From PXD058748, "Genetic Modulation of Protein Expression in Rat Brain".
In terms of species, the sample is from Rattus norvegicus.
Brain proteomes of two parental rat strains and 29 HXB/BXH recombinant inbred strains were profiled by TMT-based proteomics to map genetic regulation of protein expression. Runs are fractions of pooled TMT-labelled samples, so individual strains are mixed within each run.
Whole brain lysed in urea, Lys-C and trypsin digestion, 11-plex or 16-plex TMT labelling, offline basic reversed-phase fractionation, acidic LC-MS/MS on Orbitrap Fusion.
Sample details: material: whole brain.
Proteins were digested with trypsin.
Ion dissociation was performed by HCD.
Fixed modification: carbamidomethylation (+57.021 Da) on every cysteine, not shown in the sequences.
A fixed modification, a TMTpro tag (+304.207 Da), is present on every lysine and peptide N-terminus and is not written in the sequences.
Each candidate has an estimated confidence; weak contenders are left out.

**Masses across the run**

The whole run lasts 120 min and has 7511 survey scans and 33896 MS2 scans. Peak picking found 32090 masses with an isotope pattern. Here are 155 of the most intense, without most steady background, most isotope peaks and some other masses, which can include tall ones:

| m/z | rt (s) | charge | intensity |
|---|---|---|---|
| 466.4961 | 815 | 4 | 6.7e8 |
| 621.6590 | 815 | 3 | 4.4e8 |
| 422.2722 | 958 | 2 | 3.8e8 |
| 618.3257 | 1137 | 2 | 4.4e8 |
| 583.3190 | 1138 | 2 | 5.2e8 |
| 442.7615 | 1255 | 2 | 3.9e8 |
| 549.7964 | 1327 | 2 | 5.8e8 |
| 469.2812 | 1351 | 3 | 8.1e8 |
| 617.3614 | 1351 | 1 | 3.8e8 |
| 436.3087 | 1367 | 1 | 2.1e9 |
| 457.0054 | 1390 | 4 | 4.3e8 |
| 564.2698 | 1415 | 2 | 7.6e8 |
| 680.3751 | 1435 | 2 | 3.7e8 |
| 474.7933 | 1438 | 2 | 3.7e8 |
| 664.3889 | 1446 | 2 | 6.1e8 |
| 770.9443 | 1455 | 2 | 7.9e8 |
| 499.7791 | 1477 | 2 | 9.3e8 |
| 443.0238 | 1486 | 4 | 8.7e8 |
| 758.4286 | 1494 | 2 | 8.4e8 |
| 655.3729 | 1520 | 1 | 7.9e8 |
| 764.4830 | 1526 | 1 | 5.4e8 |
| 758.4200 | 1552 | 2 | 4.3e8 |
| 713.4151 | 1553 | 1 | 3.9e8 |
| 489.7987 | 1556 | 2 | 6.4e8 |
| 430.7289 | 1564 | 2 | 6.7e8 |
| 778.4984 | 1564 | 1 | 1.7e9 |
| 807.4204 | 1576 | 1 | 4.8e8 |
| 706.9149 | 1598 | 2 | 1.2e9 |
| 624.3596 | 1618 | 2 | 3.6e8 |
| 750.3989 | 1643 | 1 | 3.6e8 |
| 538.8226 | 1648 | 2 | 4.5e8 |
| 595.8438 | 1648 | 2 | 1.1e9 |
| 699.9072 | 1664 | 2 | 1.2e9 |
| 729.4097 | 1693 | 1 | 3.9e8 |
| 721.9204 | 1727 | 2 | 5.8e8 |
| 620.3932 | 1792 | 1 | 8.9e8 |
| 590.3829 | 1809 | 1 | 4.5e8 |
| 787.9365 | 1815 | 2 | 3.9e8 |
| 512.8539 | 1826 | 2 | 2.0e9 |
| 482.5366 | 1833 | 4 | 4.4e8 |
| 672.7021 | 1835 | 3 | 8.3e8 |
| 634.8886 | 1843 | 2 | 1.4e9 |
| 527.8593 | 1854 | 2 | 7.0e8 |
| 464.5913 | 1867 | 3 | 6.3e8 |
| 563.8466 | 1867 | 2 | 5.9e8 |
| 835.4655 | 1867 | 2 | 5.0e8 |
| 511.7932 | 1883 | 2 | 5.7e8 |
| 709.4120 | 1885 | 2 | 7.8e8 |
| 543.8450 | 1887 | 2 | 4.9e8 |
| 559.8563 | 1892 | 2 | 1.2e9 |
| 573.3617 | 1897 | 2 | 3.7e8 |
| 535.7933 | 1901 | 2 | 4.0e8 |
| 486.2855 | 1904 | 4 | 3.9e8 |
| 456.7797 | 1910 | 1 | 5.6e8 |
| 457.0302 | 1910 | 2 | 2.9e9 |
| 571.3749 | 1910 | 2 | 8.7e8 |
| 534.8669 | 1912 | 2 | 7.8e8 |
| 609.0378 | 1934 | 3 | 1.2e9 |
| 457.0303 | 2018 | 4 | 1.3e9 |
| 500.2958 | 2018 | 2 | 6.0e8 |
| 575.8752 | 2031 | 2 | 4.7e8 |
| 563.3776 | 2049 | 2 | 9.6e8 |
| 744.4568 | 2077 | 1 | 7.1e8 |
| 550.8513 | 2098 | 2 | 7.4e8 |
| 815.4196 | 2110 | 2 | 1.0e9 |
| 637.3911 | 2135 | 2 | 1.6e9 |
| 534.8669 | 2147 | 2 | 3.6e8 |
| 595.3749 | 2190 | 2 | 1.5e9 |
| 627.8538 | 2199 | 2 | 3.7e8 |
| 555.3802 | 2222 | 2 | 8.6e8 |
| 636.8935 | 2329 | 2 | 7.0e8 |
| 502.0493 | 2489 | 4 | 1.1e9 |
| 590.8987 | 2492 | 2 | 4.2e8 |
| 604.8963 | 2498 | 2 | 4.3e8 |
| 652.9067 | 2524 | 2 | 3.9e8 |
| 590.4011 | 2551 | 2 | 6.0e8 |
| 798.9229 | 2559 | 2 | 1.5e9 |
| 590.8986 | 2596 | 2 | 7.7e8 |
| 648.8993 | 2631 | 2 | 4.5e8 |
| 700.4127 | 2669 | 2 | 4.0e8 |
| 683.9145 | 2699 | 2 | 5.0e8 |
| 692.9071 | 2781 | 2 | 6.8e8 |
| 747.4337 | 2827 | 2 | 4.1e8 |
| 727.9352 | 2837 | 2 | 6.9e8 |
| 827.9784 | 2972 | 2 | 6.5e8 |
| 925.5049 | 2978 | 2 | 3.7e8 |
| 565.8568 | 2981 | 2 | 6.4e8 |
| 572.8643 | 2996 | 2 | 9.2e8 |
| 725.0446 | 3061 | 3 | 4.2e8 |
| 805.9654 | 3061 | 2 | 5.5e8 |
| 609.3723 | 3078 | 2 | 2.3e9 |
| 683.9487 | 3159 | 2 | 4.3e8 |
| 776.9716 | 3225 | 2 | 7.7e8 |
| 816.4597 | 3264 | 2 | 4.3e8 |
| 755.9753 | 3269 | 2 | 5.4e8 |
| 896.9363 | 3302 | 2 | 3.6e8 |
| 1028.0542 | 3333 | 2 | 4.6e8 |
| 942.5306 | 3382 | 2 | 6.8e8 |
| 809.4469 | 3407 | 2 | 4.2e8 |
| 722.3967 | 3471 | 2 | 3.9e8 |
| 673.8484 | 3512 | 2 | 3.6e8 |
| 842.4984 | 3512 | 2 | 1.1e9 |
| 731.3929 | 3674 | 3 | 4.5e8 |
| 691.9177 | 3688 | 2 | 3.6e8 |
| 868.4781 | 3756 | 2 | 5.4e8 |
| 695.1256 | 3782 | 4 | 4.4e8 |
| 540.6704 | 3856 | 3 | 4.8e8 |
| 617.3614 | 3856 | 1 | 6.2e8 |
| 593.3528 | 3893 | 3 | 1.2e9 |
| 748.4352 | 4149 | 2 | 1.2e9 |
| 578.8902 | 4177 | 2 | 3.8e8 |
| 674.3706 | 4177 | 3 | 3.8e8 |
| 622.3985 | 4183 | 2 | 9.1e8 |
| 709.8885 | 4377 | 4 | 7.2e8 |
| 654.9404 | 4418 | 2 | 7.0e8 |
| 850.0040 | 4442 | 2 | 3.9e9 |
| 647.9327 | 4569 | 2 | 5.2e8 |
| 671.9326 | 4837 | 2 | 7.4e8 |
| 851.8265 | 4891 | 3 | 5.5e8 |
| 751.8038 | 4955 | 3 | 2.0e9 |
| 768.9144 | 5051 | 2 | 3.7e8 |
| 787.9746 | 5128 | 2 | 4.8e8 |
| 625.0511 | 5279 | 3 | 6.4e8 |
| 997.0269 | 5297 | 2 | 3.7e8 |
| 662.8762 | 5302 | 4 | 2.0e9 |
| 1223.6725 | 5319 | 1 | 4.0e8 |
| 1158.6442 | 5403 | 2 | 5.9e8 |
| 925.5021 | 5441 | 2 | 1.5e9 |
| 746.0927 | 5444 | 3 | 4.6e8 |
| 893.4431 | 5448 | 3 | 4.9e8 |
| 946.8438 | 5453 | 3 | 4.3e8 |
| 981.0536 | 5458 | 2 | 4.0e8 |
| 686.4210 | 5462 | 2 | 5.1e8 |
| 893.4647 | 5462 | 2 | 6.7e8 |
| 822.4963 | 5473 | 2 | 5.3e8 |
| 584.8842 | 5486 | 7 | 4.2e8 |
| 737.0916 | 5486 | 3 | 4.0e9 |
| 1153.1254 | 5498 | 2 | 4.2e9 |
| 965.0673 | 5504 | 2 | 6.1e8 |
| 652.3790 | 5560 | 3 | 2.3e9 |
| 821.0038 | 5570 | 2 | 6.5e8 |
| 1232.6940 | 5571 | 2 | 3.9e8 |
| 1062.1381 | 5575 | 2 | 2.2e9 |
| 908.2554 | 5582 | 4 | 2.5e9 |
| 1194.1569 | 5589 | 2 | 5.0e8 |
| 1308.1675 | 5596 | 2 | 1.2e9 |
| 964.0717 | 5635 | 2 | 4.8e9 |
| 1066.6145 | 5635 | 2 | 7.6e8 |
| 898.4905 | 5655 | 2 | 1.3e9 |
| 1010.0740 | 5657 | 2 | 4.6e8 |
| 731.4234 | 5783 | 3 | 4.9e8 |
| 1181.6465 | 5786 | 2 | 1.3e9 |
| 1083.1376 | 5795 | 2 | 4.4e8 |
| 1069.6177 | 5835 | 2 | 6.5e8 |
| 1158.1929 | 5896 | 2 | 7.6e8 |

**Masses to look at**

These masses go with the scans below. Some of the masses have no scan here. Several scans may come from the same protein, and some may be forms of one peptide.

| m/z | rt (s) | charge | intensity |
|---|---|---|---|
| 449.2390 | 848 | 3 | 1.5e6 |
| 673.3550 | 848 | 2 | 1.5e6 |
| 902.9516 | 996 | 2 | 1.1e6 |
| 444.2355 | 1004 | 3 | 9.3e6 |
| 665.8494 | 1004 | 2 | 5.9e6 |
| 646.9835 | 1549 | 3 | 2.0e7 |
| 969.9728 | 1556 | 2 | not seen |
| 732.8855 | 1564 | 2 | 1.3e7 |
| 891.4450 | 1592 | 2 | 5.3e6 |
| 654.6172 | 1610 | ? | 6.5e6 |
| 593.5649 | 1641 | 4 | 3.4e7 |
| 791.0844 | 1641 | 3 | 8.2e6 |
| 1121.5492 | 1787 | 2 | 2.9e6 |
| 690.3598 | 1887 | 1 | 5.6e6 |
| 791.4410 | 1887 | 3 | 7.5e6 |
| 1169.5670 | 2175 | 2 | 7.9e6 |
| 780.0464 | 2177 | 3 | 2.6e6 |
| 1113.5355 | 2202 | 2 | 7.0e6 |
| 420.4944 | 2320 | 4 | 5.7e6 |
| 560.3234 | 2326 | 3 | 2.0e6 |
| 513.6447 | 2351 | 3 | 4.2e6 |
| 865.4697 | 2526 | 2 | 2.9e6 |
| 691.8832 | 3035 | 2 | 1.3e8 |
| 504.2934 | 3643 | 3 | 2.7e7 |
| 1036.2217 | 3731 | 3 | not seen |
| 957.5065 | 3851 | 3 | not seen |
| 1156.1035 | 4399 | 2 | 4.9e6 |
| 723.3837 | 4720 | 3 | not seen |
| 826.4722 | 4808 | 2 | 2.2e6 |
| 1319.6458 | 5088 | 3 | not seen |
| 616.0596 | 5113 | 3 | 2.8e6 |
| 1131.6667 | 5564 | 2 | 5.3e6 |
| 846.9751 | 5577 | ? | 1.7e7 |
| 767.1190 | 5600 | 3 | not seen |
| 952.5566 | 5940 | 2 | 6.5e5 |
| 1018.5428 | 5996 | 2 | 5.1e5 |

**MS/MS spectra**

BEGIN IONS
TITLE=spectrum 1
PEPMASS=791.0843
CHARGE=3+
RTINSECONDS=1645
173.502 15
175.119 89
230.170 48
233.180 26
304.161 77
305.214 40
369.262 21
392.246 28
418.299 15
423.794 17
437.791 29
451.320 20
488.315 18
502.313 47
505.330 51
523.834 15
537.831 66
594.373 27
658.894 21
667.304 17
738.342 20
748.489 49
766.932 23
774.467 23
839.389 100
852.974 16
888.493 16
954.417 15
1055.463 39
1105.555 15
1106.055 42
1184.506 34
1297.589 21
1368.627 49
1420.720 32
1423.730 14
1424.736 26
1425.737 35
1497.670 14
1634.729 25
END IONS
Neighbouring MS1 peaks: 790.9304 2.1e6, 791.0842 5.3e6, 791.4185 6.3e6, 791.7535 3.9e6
Annotated peaks: 175.12 (y1 +R) | 304.16 (y2 +E) | 667.30 (y5 +AYE) | 738.34 (y6 +A) | 839.39 (y7 +T) | 954.42 (y8 +D) | 1055.46 (y9 +T) | 1184.51 (y10 +E) | 1297.59 (y11 +I) | 1368.63 (y12 +A) | 1497.67 (y13 +E) | 1634.73 (y14 +H) | 369.26 (b1++ +K) | 437.79 (b2++ +H) | 502.31 (b3++ +E) | 537.83 (b4++ +A) | 594.37 (b5++ +I) | 658.89 (b6++ +E) | 766.93 (b8++ +TD) | 852.97 (b10++ +TA) | 888.49 (b11++ +A) | 305.21 (whole tag)
Match: KHEAIETDTAAYEER
Confidence: 99%

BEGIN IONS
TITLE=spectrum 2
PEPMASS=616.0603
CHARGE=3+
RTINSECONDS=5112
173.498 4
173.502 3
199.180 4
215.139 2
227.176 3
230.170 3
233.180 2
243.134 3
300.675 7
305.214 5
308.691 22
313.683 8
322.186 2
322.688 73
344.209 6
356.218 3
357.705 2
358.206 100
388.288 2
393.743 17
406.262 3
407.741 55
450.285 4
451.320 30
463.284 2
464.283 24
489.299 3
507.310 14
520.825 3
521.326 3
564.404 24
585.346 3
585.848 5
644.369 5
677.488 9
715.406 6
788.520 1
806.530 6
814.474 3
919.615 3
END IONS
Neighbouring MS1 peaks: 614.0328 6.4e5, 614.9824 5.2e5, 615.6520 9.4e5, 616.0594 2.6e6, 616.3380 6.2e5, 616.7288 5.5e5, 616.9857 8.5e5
Annotated peaks: 451.32 (y1 +K) | 564.40 (y2 +I) | 677.49 (y3 +I) | 806.53 (y4 +E) | 919.62 (y5 +L) | 406.26 (b1 +T) | 507.31 (b2 +T) | 644.37 (b3 +H) | 322.69 (b3++) | 715.41 (b4 +A) | 358.21 (b4++) | 814.47 (b5 +V) | 407.74 (b5++) | 464.28 (b6++ +L) | 520.83 (b7++ +L) | 585.35 (b8++ +E) | 788.52 (y4-H2O) | 489.30 (b2-H2O) | 313.68 (b3-H2O++) | 199.18 (int LL-CO) | 215.14 (int LE-CO) | 227.18 (int LL) | 243.13 (int LE) | 356.22 (int LLE) | 305.21 (whole tag) | 521.33 (b7++ isotope) | 585.85 (b8++ isotope)
Match: TTHAVLLEIIK
Confidence: 99%

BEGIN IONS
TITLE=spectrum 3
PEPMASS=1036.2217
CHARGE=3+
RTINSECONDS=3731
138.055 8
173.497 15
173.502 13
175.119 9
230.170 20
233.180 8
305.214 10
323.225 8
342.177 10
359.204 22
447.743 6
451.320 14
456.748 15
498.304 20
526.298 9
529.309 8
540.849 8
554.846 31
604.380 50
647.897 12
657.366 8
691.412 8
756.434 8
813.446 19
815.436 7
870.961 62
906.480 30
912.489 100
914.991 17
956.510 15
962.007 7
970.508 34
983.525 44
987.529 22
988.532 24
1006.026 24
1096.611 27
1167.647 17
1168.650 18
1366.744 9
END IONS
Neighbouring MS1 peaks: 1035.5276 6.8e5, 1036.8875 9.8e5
Annotated peaks: 175.12 (y1 +R) | 359.20 (y3 +PS) | 529.31 (y5 +GL) | 657.37 (y6 +Q) | 815.44 (y8 +GT) | 912.49 (y9 +P) | 456.75 (y9++) | 983.53 (y10 +A) | 1096.61 (y11 +L) | 1167.65 (y12 +A) | 1366.74 (y14 +AQ) | 498.30 (b3++ +KEE) | 554.85 (b4++ +L) | 604.38 (b5++ +V) | 647.90 (b6++ +S) | 691.41 (b7++ +S) | 813.45 (b9++ +ED) | 870.96 (b10++ +D) | 906.48 (b11++ +A) | 970.51 (b12++ +Q) | 1006.03 (b13++ +A) | 342.18 (y3-NH3) | 447.74 (y9-H2O++) | 305.21 (whole tag) | 1168.65 (y12 isotope)
Match: KEELVSSEDDAQALAPGTQGLPSR
Confidence: 99%

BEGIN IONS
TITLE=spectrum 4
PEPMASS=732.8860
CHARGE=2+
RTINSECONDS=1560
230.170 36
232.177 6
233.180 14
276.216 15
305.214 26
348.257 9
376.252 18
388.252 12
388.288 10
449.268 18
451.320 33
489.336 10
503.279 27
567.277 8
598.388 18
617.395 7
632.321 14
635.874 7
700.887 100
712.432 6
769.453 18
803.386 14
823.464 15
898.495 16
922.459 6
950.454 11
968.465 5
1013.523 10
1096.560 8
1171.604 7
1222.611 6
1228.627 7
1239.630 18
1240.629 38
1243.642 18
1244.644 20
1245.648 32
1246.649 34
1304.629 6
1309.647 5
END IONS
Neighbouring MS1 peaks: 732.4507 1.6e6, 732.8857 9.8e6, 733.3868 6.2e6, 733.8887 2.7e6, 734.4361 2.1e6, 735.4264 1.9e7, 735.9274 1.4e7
Annotated peaks: 451.32 (y1 +K) | 598.39 (y2 +F) | 712.43 (y3 +N) | 769.45 (y4 +G) | 898.50 (y5 +E) | 1013.52 (y6 +D) | 567.28 (b2 +M[Oxidation]D) | 503.28 (b2-CH4SO) | 632.32 (b3-CH4SO) | 803.39 (b5-CH4SO) | 950.45 (b6-CH4SO) | 700.89 (precursor-CH4SO++) | 305.21 (whole tag)
Match: M[Oxidation]DEGNFK
Confidence: 99%

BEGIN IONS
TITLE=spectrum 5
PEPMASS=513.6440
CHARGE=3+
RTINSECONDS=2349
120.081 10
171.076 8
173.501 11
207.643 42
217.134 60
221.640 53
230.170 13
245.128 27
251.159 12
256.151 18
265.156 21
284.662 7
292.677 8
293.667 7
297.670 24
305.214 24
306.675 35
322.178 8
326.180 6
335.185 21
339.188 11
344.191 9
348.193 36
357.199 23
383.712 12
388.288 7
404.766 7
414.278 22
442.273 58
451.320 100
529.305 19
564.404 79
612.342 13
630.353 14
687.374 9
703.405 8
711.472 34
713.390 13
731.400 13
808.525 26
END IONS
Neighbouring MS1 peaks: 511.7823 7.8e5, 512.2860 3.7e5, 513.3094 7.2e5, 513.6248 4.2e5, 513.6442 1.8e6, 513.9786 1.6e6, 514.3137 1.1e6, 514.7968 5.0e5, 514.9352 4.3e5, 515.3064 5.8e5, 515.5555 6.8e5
Annotated peaks: 451.32 (y1 +K) | 564.40 (y2 +L) | 711.47 (y3 +F) | 808.53 (y4 +P) | 404.77 (y4++) | 442.27 (b1 +H) | 221.64 (b1++) | 529.31 (b2 +S) | 265.16 (b2++) | 630.35 (b3 +T) | 731.40 (b4 +T) | 256.15 (b2-H2O++) | 612.34 (b3-H2O) | 306.68 (b3-H2O++) | 713.39 (b4-H2O) | 357.20 (b4-H2O++) | 414.28 (a1) | 703.41 (a4) | 217.13 (int PF-CO) | 245.13 (int PF) | 120.08 (imm(F)) | 305.21 (whole tag)
Match: HSTTPFLK
Confidence: 99%

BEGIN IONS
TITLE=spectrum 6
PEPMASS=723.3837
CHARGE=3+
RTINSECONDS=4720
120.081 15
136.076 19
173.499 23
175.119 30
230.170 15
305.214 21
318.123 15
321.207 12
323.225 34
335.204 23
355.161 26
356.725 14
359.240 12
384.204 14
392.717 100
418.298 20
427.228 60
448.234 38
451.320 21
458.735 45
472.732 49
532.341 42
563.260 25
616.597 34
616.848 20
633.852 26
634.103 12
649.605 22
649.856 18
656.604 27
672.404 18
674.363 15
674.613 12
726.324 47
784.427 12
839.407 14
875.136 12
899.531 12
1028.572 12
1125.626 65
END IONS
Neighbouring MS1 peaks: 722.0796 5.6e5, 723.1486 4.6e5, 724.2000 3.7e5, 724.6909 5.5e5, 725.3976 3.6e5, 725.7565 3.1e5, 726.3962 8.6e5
Annotated peaks: 175.12 (y1 +R) | 359.24 (y3 +AI) | 672.40 (y6 +IAE) | 899.53 (y8 +QV) | 1028.57 (y9 +E) | 1125.63 (y10 +P) | 418.30 (b1 +I) | 532.34 (b2 +N) | 335.20 (b3++ +H) | 784.43 (b4 +D) | 392.72 (b4++) | 472.73 (b5++ +C) | 384.20 (b4-NH3++) | 355.16 (int PEQ) | 305.21 (whole tag)
Match: INHDCVPEQVIAEAIR
Confidence: 99%

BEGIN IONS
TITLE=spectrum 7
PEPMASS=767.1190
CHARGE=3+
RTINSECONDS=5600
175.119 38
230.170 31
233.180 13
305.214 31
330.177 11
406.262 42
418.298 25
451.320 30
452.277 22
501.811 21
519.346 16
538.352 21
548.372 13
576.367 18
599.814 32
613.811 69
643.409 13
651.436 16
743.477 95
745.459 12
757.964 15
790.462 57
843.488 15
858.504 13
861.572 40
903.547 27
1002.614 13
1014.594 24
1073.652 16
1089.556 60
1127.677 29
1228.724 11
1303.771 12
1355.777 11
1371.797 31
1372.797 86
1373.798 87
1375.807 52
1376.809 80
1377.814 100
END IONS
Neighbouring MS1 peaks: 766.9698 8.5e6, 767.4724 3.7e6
Annotated peaks: 451.32 (y1 +K) | 538.35 (y2 +S) | 651.44 (y3 +L) | 861.57 (y5 +PL) | 418.30 (b1 +L) | 643.41 (b4 +GPA) | 843.49 (b6 +AE) | 1089.56 (b8 +MD) | 613.81 (b9++ +H) | 305.21 (whole tag)
Match: LGPAAEMDHVIPLLSK
Confidence: 99%
Likely interfering peptide: TLGVDLVALATR/2 at m/z 766.97, with 175.12 (y1) | 519.35 (b2) | 576.37 (b3) | 743.48 (y7) | 790.46 (b5) | 858.50 (y8) | 903.55 (b6) | 1002.61 (b7) | 1014.59 (y10) | 1073.65 (b8) | 1127.68 (y11)

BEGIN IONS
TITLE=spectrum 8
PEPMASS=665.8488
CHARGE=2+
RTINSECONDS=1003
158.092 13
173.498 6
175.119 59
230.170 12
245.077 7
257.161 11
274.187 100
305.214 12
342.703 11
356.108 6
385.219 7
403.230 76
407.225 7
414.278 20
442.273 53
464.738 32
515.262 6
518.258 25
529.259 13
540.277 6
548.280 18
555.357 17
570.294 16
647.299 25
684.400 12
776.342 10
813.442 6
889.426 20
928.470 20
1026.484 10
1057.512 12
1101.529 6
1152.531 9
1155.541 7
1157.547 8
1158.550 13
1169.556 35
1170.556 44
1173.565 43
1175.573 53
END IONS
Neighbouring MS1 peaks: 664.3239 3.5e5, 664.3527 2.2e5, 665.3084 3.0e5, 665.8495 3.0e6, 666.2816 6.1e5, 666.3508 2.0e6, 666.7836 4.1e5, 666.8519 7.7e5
Annotated peaks: 175.12 (y1 +R) | 274.19 (y2 +V) | 403.23 (y3 +E) | 518.26 (y4 +D) | 647.30 (y5 +E) | 776.34 (y6 +E) | 889.43 (y7 +I) | 442.27 (b1 +H) | 555.36 (b2 +I) | 684.40 (b3 +E) | 813.44 (b4 +E) | 407.23 (b4++) | 928.47 (b5 +D) | 464.74 (b5++) | 1057.51 (b6 +E) | 529.26 (b6++) | 158.09 (y1-NH3) | 257.16 (y2-NH3) | 385.22 (y3-H2O) | 414.28 (a1) | 245.08 (int ED) | 305.21 (whole tag)
Match: HIEEDEVR
Confidence: 99%

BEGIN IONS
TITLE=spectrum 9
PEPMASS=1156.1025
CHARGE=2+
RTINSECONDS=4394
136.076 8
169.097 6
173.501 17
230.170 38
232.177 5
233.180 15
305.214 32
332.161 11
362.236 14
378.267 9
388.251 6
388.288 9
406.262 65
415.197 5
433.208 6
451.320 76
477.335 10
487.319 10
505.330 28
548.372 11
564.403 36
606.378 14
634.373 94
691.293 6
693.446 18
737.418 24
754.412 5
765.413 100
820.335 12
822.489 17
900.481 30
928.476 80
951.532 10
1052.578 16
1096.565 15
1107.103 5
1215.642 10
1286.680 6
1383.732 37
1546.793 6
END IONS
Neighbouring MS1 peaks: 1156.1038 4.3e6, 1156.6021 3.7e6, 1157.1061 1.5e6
Annotated peaks: 451.32 (y1 +K) | 564.40 (y2 +L) | 693.45 (y3 +E) | 822.49 (y4 +E) | 951.53 (y5 +E) | 1052.58 (y6 +T) | 1215.64 (y7 +Y) | 1286.68 (y8 +A) | 1383.73 (y9 +P) | 1546.79 (y10 +Y) | 406.26 (b1 +T) | 505.33 (b2 +V) | 634.37 (b3 +E) | 765.41 (b4 +M) | 928.48 (b5 +Y) | 1096.57 (b7 +PA) | 487.32 (b2-H2O) | 378.27 (a1) | 477.34 (a2) | 606.38 (a3) | 737.42 (a4) | 900.48 (a5) | 169.10 (int PA) | 332.16 (int YPA) | 433.21 (int PAYT) | 691.29 (int PAYTEE) | 136.08 (imm(Y)) | 305.21 (whole tag)
Match: TVEMYPAYTEEELK
Confidence: 99%

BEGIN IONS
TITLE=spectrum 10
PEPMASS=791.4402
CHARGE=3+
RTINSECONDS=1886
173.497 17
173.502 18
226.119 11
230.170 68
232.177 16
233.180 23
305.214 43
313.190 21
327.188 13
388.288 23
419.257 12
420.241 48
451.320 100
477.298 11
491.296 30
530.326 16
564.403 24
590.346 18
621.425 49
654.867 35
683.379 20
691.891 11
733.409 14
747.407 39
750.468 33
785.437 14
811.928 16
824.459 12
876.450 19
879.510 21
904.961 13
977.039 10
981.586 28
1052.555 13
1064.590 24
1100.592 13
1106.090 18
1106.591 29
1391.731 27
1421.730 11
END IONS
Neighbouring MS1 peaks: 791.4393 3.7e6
Annotated peaks: 451.32 (y1 +K) | 564.40 (y2 +L) | 621.43 (y3 +G) | 750.47 (y4 +E) | 879.51 (y5 +E) | 1064.59 (y7 +GQ) | 1391.73 (y10 +PTE) | 977.04 (y12++ +KE) | 420.24 (b1 +D) | 981.59 (b3 +KE) | 491.30 (b3++) | 590.35 (b5++ +PT) | 654.87 (b6++ +E) | 683.38 (b7++ +G) | 747.41 (b8++ +Q) | 811.93 (b9++ +E) | 876.45 (b10++ +E) | 904.96 (b11++ +G) | 785.44 (precursor-H2O+++) | 305.21 (whole tag)
Match: DKEPTEGQEEGLK
Confidence: 99%

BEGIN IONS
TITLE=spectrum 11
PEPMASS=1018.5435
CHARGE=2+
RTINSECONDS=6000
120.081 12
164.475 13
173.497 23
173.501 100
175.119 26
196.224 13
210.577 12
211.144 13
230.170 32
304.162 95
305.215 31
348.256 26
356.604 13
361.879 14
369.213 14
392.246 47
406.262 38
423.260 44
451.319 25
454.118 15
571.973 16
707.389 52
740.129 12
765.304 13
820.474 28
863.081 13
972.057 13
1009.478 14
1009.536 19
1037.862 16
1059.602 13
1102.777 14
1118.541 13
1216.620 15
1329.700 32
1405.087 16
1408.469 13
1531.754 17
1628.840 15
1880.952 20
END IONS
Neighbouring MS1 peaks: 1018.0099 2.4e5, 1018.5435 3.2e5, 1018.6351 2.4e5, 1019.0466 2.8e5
Annotated peaks: 175.12 (y1 +R) | 304.16 (y2 +E) | 1216.62 (y11) | 1329.70 (y12 +I) | 1531.75 (y14 +SD) | 406.26 (b1 +T) | 707.39 (b4 +VSD) | 820.47 (b5 +I) | 1059.60 (b8-H2O) | 1009.54 (precursor-H2O++) | 305.22 (whole tag)
Match: TVSDIVSALLNAEDER
Confidence: 90%

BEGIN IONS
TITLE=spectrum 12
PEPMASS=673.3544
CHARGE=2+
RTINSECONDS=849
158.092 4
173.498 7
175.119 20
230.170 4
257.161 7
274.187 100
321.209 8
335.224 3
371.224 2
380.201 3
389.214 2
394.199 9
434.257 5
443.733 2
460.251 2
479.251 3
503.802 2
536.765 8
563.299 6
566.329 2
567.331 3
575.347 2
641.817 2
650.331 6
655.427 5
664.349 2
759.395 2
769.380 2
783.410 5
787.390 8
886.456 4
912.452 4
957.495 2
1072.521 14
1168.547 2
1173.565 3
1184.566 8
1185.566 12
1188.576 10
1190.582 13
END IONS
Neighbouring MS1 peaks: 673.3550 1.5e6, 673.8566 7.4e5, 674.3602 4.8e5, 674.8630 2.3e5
Annotated peaks: 175.12 (y1 +R) | 274.19 (y2 +V) | 389.21 (y3 +D) | 460.25 (y4 +A) | 783.41 (y7 +SHV) | 912.45 (y8 +E) | 434.26 (b1 +E) | 563.30 (b2 +E) | 650.33 (b3 +S) | 787.39 (b4 +H) | 394.20 (b4++) | 886.46 (b5 +V) | 443.73 (b5++) | 957.50 (b6 +A) | 479.25 (b6++) | 1072.52 (b7 +D) | 536.77 (b7++) | 158.09 (y1-NH3) | 257.16 (y2-NH3) | 769.38 (b4-H2O) | 759.40 (a4) | 664.35 (precursor-H2O++)
Match: EESHVADVR
Confidence: 99%

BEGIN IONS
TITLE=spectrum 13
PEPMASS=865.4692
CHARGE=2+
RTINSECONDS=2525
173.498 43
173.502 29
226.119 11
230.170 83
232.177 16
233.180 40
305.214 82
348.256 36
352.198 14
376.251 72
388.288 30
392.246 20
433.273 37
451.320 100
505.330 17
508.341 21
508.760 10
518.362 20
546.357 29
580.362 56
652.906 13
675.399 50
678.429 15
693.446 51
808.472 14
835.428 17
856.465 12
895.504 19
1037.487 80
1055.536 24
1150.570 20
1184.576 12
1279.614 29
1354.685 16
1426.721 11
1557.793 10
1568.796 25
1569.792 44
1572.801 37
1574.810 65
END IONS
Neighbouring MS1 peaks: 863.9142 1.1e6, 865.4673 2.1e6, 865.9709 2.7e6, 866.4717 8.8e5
Annotated peaks: 451.32 (y1 +K) | 580.36 (y2 +E) | 693.45 (y3 +I) | 808.47 (y4 +D) | 895.50 (y5 +S) | 1055.54 (y6 +C) | 1184.58 (y7 +E) | 1354.69 (y9 +GL) | 376.25 (b1 +A) | 433.27 (b2 +G) | 546.36 (b3 +L) | 675.40 (b4 +E) | 835.43 (b5 +C) | 1037.49 (b7 +SD) | 1150.57 (b8 +I) | 1279.61 (b9 +E) | 348.26 (a1) | 518.36 (a3) | 856.47 (precursor-H2O++) | 305.21 (whole tag)
Match: AGLECSDIEK
Confidence: 99%

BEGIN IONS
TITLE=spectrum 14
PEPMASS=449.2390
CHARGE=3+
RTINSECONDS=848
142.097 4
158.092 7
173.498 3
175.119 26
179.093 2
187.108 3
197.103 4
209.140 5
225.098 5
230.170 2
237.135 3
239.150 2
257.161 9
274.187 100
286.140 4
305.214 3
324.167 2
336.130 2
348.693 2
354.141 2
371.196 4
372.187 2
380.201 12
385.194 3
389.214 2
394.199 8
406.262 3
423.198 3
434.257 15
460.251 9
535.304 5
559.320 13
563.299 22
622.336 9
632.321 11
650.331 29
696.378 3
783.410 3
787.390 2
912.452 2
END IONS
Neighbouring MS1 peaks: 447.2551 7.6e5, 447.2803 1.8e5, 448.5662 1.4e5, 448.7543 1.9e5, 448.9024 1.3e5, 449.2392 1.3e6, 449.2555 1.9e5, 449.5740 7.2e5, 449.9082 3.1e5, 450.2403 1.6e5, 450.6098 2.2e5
The same neutral mass as scan 12, at another charge and at about the same time. The peaks in common include scan 12's b4, b4++, y1, y2, y3, y4, y7 and y8.
Annotated peaks: 175.12 (y1 +R) | 274.19 (y2 +V) | 389.21 (y3 +D) | 460.25 (y4 +A) | 559.32 (y5 +V) | 696.38 (y6 +H) | 348.69 (y6++) | 783.41 (y7 +S) | 912.45 (y8 +E) | 434.26 (b1 +E) | 563.30 (b2 +E) | 650.33 (b3 +S) | 787.39 (b4 +H) | 394.20 (b4++) | 158.09 (y1-NH3) | 257.16 (y2-NH3) | 372.19 (y3-NH3) | 632.32 (b3-H2O) | 385.19 (b4-H2O++) | 406.26 (a1) | 535.30 (a2) | 622.34 (a3) | 197.10 (int SH-CO) | 209.14 (int HV-CO) | 225.10 (int SH) | 237.14 (int HV) | 286.14 (int VAD) | 324.17 (int SHV) | 336.13 (int ESH-H2O) | 354.14 (int ESH) | 423.20 (int HVAD) | 305.21 (whole tag)
Match: EESHVADVR
Confidence: 99%

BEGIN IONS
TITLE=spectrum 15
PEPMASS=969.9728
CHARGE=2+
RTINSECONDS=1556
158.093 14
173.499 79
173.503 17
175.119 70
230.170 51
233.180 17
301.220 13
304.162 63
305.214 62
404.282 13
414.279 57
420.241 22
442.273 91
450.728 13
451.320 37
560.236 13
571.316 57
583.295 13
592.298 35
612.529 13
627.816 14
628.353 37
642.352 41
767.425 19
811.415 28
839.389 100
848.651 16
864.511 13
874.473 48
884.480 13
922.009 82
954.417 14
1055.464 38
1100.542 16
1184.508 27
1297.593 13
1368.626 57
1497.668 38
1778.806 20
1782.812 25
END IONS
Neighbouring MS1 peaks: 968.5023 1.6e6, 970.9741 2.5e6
Relative to scan 1, this peptide measures about 432.30 Da lighter. The peaks in common include that scan's y2, y7, y8, y9, y10, y11, y12 and y13.
Annotated peaks: 175.12 (y1 +R) | 304.16 (y2 +E) | 839.39 (y7) | 954.42 (y8 +D) | 1055.46 (y9 +T) | 1184.51 (y10 +E) | 1297.59 (y11 +I) | 1368.63 (y12 +A) | 1497.67 (y13 +E) | 442.27 (b1 +H) | 571.32 (b2 +E) | 642.35 (b3 +A) | 884.48 (b5 +IE) | 158.09 (y1-NH3) | 592.30 (b8-H2O++) | 627.82 (b9-H2O++) | 414.28 (a1) | 305.21 (whole tag)
Match: HEAIETDTAAYEER
Confidence: 99%

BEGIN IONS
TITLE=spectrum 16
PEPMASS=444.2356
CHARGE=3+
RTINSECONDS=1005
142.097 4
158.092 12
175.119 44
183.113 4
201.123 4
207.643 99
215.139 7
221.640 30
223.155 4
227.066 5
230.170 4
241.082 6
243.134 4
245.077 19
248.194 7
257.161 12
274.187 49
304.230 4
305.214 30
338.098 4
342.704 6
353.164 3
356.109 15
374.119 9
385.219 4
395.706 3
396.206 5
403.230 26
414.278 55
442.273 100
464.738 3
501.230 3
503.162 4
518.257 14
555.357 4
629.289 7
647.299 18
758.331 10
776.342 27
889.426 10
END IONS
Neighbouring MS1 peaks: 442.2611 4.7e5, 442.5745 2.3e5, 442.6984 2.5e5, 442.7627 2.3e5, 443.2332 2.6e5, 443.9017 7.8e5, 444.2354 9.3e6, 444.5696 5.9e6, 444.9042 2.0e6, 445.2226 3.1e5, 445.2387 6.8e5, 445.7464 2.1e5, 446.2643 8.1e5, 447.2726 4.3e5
The same neutral mass as scan 8, in a different charge state and at about the same time. Shared peaks include scan 8's b5++, y1, y2, y3, y4, y5, y6 and y7.
Annotated peaks: 175.12 (y1 +R) | 274.19 (y2 +V) | 403.23 (y3 +E) | 518.26 (y4 +D) | 647.30 (y5 +E) | 776.34 (y6 +E) | 889.43 (y7 +I) | 442.27 (b1 +H) | 221.64 (b1++) | 555.36 (b2 +I) | 342.70 (b3++ +E) | 464.74 (b5++ +ED) | 158.09 (y1-NH3) | 257.16 (y2-NH3) | 385.22 (y3-H2O) | 501.23 (y4-NH3) | 629.29 (y5-H2O) | 758.33 (y6-H2O) | 414.28 (a1) | 215.14 (int IE-CO) | 227.07 (int ED-H2O) | 243.13 (int IE) | 245.08 (int ED) | 356.11 (int EED-H2O) | 374.12 (int EED) | 503.16 (int EEDE) | 305.21 (whole tag)
Match: HIEEDEVR
Confidence: 99%

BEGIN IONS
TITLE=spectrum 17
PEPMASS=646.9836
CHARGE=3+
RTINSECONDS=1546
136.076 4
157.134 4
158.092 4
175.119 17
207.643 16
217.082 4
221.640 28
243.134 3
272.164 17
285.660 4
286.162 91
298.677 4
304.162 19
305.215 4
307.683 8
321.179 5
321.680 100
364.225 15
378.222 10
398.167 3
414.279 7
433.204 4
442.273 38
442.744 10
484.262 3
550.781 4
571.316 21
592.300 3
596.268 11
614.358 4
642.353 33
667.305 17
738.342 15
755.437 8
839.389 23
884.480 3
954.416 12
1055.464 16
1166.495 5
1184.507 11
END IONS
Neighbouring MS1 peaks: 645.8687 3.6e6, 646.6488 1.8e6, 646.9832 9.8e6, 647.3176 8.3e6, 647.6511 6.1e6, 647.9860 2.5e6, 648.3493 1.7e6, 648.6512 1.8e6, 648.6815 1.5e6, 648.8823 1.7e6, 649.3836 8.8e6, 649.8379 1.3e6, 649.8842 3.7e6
The same neutral mass as scan 15, in a different charge state and at about the same time. The peaks in common include that scan's b3, b5, y1, y2, y7, y8, y9 and y10.
Annotated peaks: 175.12 (y1 +R) | 304.16 (y2 +E) | 433.20 (y3 +E) | 596.27 (y4 +Y) | 667.31 (y5 +A) | 738.34 (y6 +A) | 839.39 (y7 +T) | 954.42 (y8 +D) | 1055.46 (y9 +T) | 1184.51 (y10 +E) | 442.27 (b1 +H) | 221.64 (b1++) | 571.32 (b2 +E) | 286.16 (b2++) | 642.35 (b3 +A) | 321.68 (b3++) | 755.44 (b4 +I) | 378.22 (b4++) | 884.48 (b5 +E) | 442.74 (b5++) | 550.78 (b7++ +TD) | 158.09 (y1-NH3) | 1166.50 (y10-H2O) | 484.26 (b6-H2O++) | 592.30 (b8-H2O++) | 414.28 (a1) | 614.36 (a3) | 217.08 (int TD) | 243.13 (int IE) | 136.08 (imm(Y)) | 305.22 (whole tag)
Match: HEAIETDTAAYEER
Confidence: 99%

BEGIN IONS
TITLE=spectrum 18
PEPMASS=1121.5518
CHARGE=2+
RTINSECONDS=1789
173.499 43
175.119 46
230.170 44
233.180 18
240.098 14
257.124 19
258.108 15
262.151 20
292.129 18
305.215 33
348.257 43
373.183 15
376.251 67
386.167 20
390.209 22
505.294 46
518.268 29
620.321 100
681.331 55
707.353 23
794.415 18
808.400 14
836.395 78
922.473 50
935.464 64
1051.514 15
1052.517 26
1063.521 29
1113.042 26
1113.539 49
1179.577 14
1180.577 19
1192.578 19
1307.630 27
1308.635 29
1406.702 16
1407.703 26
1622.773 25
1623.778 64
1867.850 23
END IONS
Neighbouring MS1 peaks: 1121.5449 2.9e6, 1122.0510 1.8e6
Annotated peaks: 175.12 (y1 +R) | 262.15 (y2 +S) | 390.21 (y3 +Q) | 518.27 (y4 +Q) | 681.33 (y5 +Y) | 794.42 (y6 +I) | 922.47 (y7 +Q) | 1051.51 (y8 +E) | 1179.58 (y9 +Q) | 1307.63 (y10 +Q) | 1406.70 (y11 +V) | 1622.77 (y13 +SE) | 376.25 (b1 +A) | 505.29 (b2 +E) | 620.32 (b3 +D) | 707.35 (b4 +S) | 836.40 (b5 +E) | 935.46 (b6 +V) | 1063.52 (b7 +Q) | 373.18 (y3-NH3) | 348.26 (a1) | 808.40 (a5) | 1113.04 (precursor-NH3++) | 240.10 (int QE-H2O) | 257.12 (int QQ) | 258.11 (int QE) | 292.13 (int YQ) | 386.17 (int QQE) | 305.22 (whole tag) | 1113.54 (precursor-NH3++ isotope) | 1180.58 (y9 isotope) | 1308.64 (y10 isotope) | 1407.70 (y11 isotope)
Match: AEDSEVQQEQIYQQSR
Confidence: 99%

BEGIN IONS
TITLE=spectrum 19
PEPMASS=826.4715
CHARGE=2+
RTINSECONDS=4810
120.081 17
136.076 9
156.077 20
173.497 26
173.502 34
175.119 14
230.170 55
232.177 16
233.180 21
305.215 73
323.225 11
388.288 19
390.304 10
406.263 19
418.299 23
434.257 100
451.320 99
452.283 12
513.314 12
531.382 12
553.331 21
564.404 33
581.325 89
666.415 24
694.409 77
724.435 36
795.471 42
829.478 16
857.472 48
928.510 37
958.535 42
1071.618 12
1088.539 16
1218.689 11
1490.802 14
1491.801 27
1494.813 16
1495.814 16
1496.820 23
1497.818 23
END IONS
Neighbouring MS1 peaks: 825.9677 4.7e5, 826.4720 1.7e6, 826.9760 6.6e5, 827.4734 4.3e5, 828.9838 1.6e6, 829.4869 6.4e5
Annotated peaks: 451.32 (y1 +K) | 564.40 (y2 +L) | 724.44 (y3 +C) | 795.47 (y4 +A) | 958.54 (y5 +Y) | 1071.62 (y6 +I) | 1218.69 (y7 +F) | 434.26 (b1 +E) | 581.33 (b2 +F) | 694.41 (b3 +I) | 857.47 (b4 +Y) | 928.51 (b5 +A) | 1088.54 (b6 +C) | 406.26 (a1) | 553.33 (a2) | 666.42 (a3) | 829.48 (a4) | 120.08 (imm(F)) | 136.08 (imm(Y)) | 305.22 (whole tag)
Match: EFIYACLK
Confidence: 99%

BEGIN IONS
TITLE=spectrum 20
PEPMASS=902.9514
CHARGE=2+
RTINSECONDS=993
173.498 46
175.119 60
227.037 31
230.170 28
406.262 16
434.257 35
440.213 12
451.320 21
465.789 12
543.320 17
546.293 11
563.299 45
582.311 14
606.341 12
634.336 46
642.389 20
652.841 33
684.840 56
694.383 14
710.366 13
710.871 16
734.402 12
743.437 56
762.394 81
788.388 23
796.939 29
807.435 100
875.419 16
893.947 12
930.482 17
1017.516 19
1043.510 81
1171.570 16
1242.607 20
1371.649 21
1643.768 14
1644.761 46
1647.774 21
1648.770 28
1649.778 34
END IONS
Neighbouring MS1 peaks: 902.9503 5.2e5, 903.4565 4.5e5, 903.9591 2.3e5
Annotated peaks: 175.12 (y1 +R) | 788.39 (y7) | 875.42 (y8 +S) | 1043.51 (y10 +PA) | 1171.57 (y11 +Q) | 1242.61 (y12 +A) | 1371.65 (y13 +E) | 434.26 (b1 +E) | 563.30 (b2 +E) | 634.34 (b3 +A) | 762.39 (b4 +Q) | 930.48 (b6 +PA) | 1017.52 (b7 +S) | 406.26 (a1) | 606.34 (a3) | 734.40 (a4) | 893.95 (precursor-H2O++) | 440.21 (int PASPS)
Match: EEAQPASPSSVQDR
Confidence: 99%

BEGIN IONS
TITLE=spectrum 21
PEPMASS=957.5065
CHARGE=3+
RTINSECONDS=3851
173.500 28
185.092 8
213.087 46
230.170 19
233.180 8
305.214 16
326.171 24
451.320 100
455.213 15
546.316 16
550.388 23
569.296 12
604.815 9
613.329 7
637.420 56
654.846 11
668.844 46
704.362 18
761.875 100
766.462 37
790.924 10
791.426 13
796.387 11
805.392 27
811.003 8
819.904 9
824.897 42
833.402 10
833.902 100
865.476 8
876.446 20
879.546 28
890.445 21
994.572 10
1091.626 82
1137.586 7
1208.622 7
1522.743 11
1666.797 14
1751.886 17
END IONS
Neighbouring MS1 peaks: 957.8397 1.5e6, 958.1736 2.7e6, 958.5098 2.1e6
Annotated peaks: 451.32 (y1 +K) | 550.39 (y2 +V) | 637.42 (y3 +S) | 766.46 (y4 +E) | 879.55 (y5 +L) | 994.57 (y6 +D) | 1091.63 (y7 +P) | 546.32 (y7++) | 1137.59 (b7) | 569.30 (b7++) | 1208.62 (b8 +A) | 604.82 (b8++) | 668.84 (b9++ +Q) | 704.36 (b10++ +A) | 1522.74 (b11 +D) | 761.88 (b11++) | 805.39 (b12++ +S) | 1666.80 (b13 +G) | 833.90 (b13++) | 890.45 (b14++ +I) | 796.39 (b12-H2O++) | 824.90 (b13-H2O++) | 185.09 (int PD-CO) | 213.09 (int PD) | 326.17 (int IPD) | 455.21 (int PDLE) | 305.21 (whole tag)
Match: YRPASEEAQADSGIPDLESVK
Confidence: 99%

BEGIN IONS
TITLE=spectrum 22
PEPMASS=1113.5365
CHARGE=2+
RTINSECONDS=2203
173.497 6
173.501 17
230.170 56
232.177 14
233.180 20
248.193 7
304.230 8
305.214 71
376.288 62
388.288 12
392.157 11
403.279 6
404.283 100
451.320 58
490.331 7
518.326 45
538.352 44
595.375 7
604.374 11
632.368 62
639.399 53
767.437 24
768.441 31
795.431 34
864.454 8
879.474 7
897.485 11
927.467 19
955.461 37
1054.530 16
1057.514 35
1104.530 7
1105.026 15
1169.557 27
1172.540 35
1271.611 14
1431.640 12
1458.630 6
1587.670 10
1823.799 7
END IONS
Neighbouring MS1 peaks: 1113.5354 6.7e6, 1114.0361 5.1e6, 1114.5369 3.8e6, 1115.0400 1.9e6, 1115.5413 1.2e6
Annotated peaks: 451.32 (y1 +K) | 538.35 (y2 +S) | 639.40 (y3 +T) | 768.44 (y4 +E) | 897.49 (y5 +E) | 1057.51 (y6 +C) | 1172.54 (y7 +D) | 1271.61 (y8 +V) | 1431.64 (y9 +C) | 404.28 (b1 +V) | 518.33 (b2 +N) | 632.37 (b3 +N) | 795.43 (b4 +Y) | 955.46 (b5 +C) | 1054.53 (b6 +V) | 1169.56 (b7 +D) | 1458.63 (b9 +CE) | 1587.67 (b10 +E) | 879.47 (y5-H2O) | 376.29 (a1) | 490.33 (a2) | 604.37 (a3) | 767.44 (a4) | 927.47 (a5) | 1104.53 (precursor-H2O++) | 1105.03 (precursor-NH3++) | 392.16 (int NNY) | 305.21 (whole tag)
Match: VNNYCVDCEETSK
Confidence: 99%

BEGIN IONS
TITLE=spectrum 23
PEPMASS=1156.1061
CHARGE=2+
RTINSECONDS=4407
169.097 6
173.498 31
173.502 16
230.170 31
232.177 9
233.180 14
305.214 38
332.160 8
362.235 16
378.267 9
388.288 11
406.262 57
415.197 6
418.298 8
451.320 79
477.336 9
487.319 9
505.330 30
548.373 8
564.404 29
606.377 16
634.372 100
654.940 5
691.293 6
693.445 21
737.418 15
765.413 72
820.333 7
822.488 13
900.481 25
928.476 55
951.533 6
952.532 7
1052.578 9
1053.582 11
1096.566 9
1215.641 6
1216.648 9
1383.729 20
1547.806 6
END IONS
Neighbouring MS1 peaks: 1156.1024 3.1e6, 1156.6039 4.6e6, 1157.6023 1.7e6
The same precursor as scan 9 and at about the same time. Recurring here: scan 9's y1, y2, y3, y4, y5, y6, y7 and y9.
Annotated peaks: 451.32 (y1 +K) | 564.40 (y2 +L) | 693.45 (y3 +E) | 822.49 (y4 +E) | 951.53 (y5 +E) | 1052.58 (y6 +T) | 1215.64 (y7 +Y) | 1383.73 (y9 +PA) | 406.26 (b1 +T) | 505.33 (b2 +V) | 634.37 (b3 +E) | 765.41 (b4 +M) | 928.48 (b5 +Y) | 1096.57 (b7 +PA) | 487.32 (b2-H2O) | 378.27 (a1) | 477.34 (a2) | 606.38 (a3) | 737.42 (a4) | 900.48 (a5) | 169.10 (int PA) | 332.16 (int YPA) | 691.29 (int PAYTEE) | 305.21 (whole tag) | 1053.58 (y6 isotope)
Match: TVEMYPAYTEEELK
Confidence: 99%

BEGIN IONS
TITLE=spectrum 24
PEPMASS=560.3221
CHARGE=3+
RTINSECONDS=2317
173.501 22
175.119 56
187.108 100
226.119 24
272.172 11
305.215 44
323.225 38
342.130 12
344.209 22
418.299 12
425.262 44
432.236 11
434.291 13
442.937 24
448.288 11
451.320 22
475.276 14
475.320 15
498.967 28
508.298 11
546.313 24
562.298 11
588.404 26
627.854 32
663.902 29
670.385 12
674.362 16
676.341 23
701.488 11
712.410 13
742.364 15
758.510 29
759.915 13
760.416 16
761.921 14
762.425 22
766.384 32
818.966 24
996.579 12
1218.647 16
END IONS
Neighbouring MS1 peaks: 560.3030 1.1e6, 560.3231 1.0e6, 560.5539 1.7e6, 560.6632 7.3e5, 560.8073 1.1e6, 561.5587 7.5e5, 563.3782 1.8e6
Annotated peaks: 175.12 (y1 +R) | 425.26 (y3 +LH) | 766.38 (y6 +PED) | 1218.65 (y10) | 344.21 (b3++ +RPE) | 627.85 (b8++) | 670.39 (b3-NH3) | 448.29 (b5-H2O++) | 342.13 (int PED) | 305.22 (whole tag)
Match: RPELIPEDLHR
Confidence: 99%

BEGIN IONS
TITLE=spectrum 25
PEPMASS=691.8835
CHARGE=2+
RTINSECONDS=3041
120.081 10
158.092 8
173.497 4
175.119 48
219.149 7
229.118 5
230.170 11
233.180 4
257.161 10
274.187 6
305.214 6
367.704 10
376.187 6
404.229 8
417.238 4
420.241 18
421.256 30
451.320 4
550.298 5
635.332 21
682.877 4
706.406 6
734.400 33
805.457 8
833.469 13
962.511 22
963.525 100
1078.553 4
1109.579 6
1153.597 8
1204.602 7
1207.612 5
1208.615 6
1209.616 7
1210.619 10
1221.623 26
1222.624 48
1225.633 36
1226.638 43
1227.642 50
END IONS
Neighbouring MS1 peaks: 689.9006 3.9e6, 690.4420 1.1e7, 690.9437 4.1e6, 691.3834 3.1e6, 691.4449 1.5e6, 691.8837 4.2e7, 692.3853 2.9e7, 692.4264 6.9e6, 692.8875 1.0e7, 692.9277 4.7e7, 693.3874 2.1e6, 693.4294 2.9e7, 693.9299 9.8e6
Annotated peaks: 175.12 (y1 +R) | 274.19 (y2 +V) | 421.26 (y3 +F) | 550.30 (y4 +E) | 805.46 (y7 +GVV) | 963.53 (y9 +GT) | 420.24 (b1 +D) | 635.33 (b4 +GTG) | 734.40 (b5 +V) | 833.47 (b6 +V) | 962.51 (b7 +E) | 1109.58 (b8 +F) | 158.09 (y1-NH3) | 257.16 (y2-NH3) | 404.23 (y3-NH3) | 706.41 (a5) | 682.88 (precursor-H2O++) | 229.12 (int VE) | 376.19 (int VEF) | 120.08 (imm(F)) | 305.21 (whole tag)
Match: DGTGVVEFVR
Confidence: 99%

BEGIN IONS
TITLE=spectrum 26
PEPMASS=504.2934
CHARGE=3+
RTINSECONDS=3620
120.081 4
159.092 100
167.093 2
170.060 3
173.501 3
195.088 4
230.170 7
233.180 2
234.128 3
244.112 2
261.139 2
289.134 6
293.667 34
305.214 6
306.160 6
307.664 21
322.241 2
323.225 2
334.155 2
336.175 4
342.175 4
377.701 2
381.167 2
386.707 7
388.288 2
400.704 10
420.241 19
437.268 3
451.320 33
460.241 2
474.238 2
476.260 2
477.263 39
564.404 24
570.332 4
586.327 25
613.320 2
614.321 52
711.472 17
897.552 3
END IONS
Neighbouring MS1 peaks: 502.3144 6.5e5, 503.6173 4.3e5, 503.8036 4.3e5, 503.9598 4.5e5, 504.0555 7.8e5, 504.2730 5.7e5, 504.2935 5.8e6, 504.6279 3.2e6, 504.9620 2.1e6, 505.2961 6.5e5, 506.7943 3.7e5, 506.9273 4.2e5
Annotated peaks: 451.32 (y1 +K) | 564.40 (y2 +L) | 711.47 (y3 +F) | 897.55 (y4 +W) | 420.24 (b1 +D) | 477.26 (b2 +G) | 614.32 (b3 +H) | 307.66 (b3++) | 400.70 (b4++ +W) | 474.24 (b5++ +F) | 586.33 (a3) | 167.09 (int GH-CO) | 195.09 (int GH) | 306.16 (int WF-CO) | 334.16 (int WF) | 381.17 (int GHW) | 120.08 (imm(F)) | 159.09 (imm(W)) | 305.21 (whole tag)
Match: DGHWFLK
Confidence: 99%

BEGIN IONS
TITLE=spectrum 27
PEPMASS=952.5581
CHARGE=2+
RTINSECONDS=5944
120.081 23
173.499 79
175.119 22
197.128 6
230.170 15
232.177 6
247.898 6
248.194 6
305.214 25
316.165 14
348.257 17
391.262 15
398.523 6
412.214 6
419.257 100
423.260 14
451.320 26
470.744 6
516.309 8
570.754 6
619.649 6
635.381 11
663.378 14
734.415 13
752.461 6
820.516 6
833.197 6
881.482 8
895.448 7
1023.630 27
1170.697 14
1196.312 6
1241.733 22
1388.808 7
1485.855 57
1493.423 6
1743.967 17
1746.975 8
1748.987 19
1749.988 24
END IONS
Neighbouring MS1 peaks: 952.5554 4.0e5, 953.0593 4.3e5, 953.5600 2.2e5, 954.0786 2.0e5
Annotated peaks: 175.12 (y1 +R) | 1023.63 (y10) | 1170.70 (y11 +F) | 1241.73 (y12 +A) | 1388.81 (y13 +F) | 1485.86 (y14 +P) | 419.26 (b1 +N) | 516.31 (b2 +P) | 663.38 (b3 +F) | 734.42 (b4 +A) | 881.48 (b5 +F) | 391.26 (a1) | 635.38 (a3) | 197.13 (int PV) | 316.17 (int PFA) | 120.08 (imm(F)) | 305.21 (whole tag)
Match: NPFAFAPVLLNVAAR
Confidence: 90%

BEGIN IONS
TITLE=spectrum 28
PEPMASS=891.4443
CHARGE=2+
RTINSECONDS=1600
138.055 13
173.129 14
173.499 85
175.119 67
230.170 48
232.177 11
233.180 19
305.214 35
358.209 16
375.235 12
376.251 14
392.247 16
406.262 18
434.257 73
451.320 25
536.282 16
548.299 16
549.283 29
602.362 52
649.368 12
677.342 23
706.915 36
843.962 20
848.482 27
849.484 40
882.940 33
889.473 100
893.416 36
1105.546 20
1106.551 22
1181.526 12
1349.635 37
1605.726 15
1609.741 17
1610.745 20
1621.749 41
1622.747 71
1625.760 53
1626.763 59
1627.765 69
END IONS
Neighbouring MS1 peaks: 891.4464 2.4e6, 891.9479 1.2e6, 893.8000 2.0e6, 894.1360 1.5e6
Annotated peaks: 175.12 (y1 +R) | 375.24 (y3 +SL) | 602.36 (y6 +AGV) | 889.47 (y9 +TGE) | 1105.55 (y11 +TD) | 434.26 (b1 +E) | 548.30 (b2 +N) | 677.34 (b3 +E) | 893.42 (b5 +TD) | 358.21 (y3-NH3) | 406.26 (a1) | 305.21 (whole tag) | 1106.55 (y11 isotope)
Match: ENETDTGEAGVSLR
Confidence: 99%

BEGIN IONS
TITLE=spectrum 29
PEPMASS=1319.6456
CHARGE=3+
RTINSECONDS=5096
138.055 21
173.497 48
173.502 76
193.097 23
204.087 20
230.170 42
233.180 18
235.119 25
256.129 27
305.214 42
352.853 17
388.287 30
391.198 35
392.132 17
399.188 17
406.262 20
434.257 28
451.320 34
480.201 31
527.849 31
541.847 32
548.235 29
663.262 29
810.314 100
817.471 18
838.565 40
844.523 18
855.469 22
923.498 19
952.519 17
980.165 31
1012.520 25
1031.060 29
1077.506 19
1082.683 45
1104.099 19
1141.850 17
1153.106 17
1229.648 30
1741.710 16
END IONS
Annotated peaks: 392.13 (y3 +EDE) | 810.31 (y7) | 406.26 (b1 +T) | 838.57 (b2 +K) | 1082.68 (b4 +PF) | 541.85 (b4++) | 923.50 (b11++) | 1104.10 (b14++ +TLF) | 1229.65 (b16++ +HN) | 256.13 (int PTG) | 480.20 (int NPHM) | 548.24 (int PTGYE) | 663.26 (int PTGYED) | 305.21 (whole tag)
Match: TKPFPWGDGNHTLFHNPHMNPLPTGYEDE
Confidence: 90%

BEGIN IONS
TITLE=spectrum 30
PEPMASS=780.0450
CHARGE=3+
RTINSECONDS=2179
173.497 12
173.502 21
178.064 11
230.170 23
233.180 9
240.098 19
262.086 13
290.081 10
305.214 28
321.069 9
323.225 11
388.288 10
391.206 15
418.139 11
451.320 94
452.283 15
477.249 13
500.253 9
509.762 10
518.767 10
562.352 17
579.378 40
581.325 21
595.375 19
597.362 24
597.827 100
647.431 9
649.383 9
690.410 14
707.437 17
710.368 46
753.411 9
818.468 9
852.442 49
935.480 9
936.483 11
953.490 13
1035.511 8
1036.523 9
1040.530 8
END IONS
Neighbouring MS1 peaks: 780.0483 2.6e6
Annotated peaks: 451.32 (y1 +K) | 579.38 (y2 +Q) | 707.44 (y3 +Q) | 452.28 (b1 +F) | 581.33 (b2 +E) | 710.37 (b3 +E) | 852.44 (b5 +AA) | 953.49 (b6 +T) | 562.35 (y2-NH3) | 690.41 (y3-NH3) | 818.47 (y4-NH3) | 935.48 (b6-H2O) | 1036.52 (b7-H2O) | 262.09 (int TC) | 290.08 (int CE) | 321.07 (int CC) | 418.14 (int CEQ) | 305.21 (whole tag)
Match: FEEAATTCCEQQQK
Confidence: 99%

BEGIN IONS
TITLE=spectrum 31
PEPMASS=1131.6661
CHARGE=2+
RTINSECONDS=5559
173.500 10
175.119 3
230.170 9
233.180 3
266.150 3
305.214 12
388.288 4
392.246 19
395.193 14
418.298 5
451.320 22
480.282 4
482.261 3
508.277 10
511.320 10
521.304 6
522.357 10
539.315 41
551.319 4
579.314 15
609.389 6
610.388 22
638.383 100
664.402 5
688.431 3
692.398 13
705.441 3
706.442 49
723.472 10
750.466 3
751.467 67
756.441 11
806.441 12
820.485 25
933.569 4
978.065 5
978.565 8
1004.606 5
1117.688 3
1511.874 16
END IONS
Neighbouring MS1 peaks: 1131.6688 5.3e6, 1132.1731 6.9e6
Annotated peaks: 451.32 (y1 +K) | 522.36 (y2 +A) | 609.39 (y3 +S) | 706.44 (y4 +P) | 820.49 (y5 +N) | 933.57 (y6 +I) | 1004.61 (y7 +A) | 1117.69 (y8 +L) | 1511.87 (y12) | 756.44 (y12++) | 392.25 (b1 +S) | 539.32 (b2 +F) | 638.38 (b3 +V) | 751.47 (b4 +I) | 688.43 (y4-H2O) | 521.30 (b2-H2O) | 511.32 (a2) | 610.39 (a3) | 723.47 (a4) | 266.15 (int PPA) | 395.19 (int PPAE) | 482.26 (int PAELA) | 508.28 (int PPAEL) | 579.31 (int PPAELA) | 305.21 (whole tag)
Match: SFVIPPAELAINPSAK
Confidence: 99%

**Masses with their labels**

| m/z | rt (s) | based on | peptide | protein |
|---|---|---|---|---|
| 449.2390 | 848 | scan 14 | EESHVADVR | Mia3 |
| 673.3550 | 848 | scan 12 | EESHVADVR | Mia3 |
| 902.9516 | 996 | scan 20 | EEAQPASPSSVQDR | Mia3 |
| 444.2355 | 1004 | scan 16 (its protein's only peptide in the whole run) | HIEEDEVR | Stx3 (rests on one peptide) |
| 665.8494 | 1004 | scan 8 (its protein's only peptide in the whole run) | HIEEDEVR | Stx3 (rests on one peptide) |
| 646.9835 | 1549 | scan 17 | HEAIETDTAAYEER | Spectrin beta chain (A6HCB4) |
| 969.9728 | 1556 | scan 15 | HEAIETDTAAYEER | Spectrin beta chain (A6HCB4) |
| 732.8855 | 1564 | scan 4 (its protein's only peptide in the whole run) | M[Oxidation]DEGNFK | Ncam1 (rests on one peptide) |
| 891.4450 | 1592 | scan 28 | ENETDTGEAGVSLR | Cep170 |
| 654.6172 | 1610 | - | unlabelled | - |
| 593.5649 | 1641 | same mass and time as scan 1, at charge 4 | KHEAIETDTAAYEER | Spectrin beta chain (A6HCB4) |
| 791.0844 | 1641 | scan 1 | KHEAIETDTAAYEER | Spectrin beta chain (A6HCB4) |
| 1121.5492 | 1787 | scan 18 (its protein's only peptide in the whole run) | AEDSEVQQEQIYQQSR | UPF0449 protein C19orf25 homolog (Q6AY72) (rests on one peptide) |
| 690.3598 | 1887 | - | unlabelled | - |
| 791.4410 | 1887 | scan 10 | DKEPTEGQEEGLK | Smarcc2 |
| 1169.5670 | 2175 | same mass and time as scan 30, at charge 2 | FEEAATTCCEQQQK | Afm |
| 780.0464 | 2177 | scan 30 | FEEAATTCCEQQQK | Afm |
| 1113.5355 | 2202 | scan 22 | VNNYCVDCEETSK | Spectrin beta chain (A6HCB4) |
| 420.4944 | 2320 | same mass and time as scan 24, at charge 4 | RPELIPEDLHR | Arhgef12 |
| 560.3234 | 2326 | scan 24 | RPELIPEDLHR | Arhgef12 |
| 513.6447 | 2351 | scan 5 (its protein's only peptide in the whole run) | HSTTPFLK | Asns (rests on one peptide) |
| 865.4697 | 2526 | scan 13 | AGLECSDIEK | Kalrn |
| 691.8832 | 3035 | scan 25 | DGTGVVEFVR | Srsf1 |
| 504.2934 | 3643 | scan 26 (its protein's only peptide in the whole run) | DGHWFLK | Dlgap1 (rests on one peptide) |
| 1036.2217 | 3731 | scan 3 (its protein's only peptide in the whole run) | KEELVSSEDDAQALAPGTQGLPSR | Rnf40 (rests on one peptide) |
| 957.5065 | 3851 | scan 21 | YRPASEEAQADSGIPDLESVK | Arhgef12 |
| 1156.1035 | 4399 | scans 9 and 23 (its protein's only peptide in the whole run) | TVEMYPAYTEEELK | Nucb1 (rests on one peptide) |
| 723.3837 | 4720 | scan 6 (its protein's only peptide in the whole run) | INHDCVPEQVIAEAIR | Pik3ca (rests on one peptide) |
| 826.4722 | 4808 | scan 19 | EFIYACLK | Exoc6b |
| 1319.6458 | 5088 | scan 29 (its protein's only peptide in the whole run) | TKPFPWGDGNHTLFHNPHMNPLPTGYEDE | Cox6a1 (rests on one peptide) |
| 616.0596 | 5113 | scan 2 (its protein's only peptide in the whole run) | TTHAVLLEIIK | Slc25a17 (rests on one peptide) |
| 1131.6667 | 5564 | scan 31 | SFVIPPAELAINPSAK | Astn1 |
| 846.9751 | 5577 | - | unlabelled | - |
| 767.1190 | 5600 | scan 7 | LGPAAEMDHVIPLLSK | Kalrn |
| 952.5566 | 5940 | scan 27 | NPFAFAPVLLNVAAR | Afm |
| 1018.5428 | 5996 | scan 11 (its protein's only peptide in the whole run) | TVSDIVSALLNAEDER | Birc2 (rests on one peptide) |

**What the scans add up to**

- Scans 1, 15, 17 and 22: 3 peptides of Spectrin beta chain (LOC314251, A6HCB4). These scans cover residues 463-477 and 956-968 of its 2347 residues.
- Scans 7 and 13: 2 peptides of Kalirin (Kalrn, P97924). These scans cover residues 1012-1027 and 2052-2061 of its 2959 residues.
- Scans 12, 14 and 20: 2 peptides of MIA SH3 domain ER export factor 3 (Mia3, A0ABK0LMS4). These scans cover residues 799-807 and 1947-1960 of its 1968 residues.
- Scans 21 and 24: 2 peptides of Rho guanine nucleotide exchange factor 12 (Arhgef12, Q5BMA6). These scans cover residues 452-462 and 1286-1306 of its 1546 residues.
- Scans 27 and 30: 2 peptides of Afamin (Afm, P36953). These scans cover residues 170-198 of its 608 residues.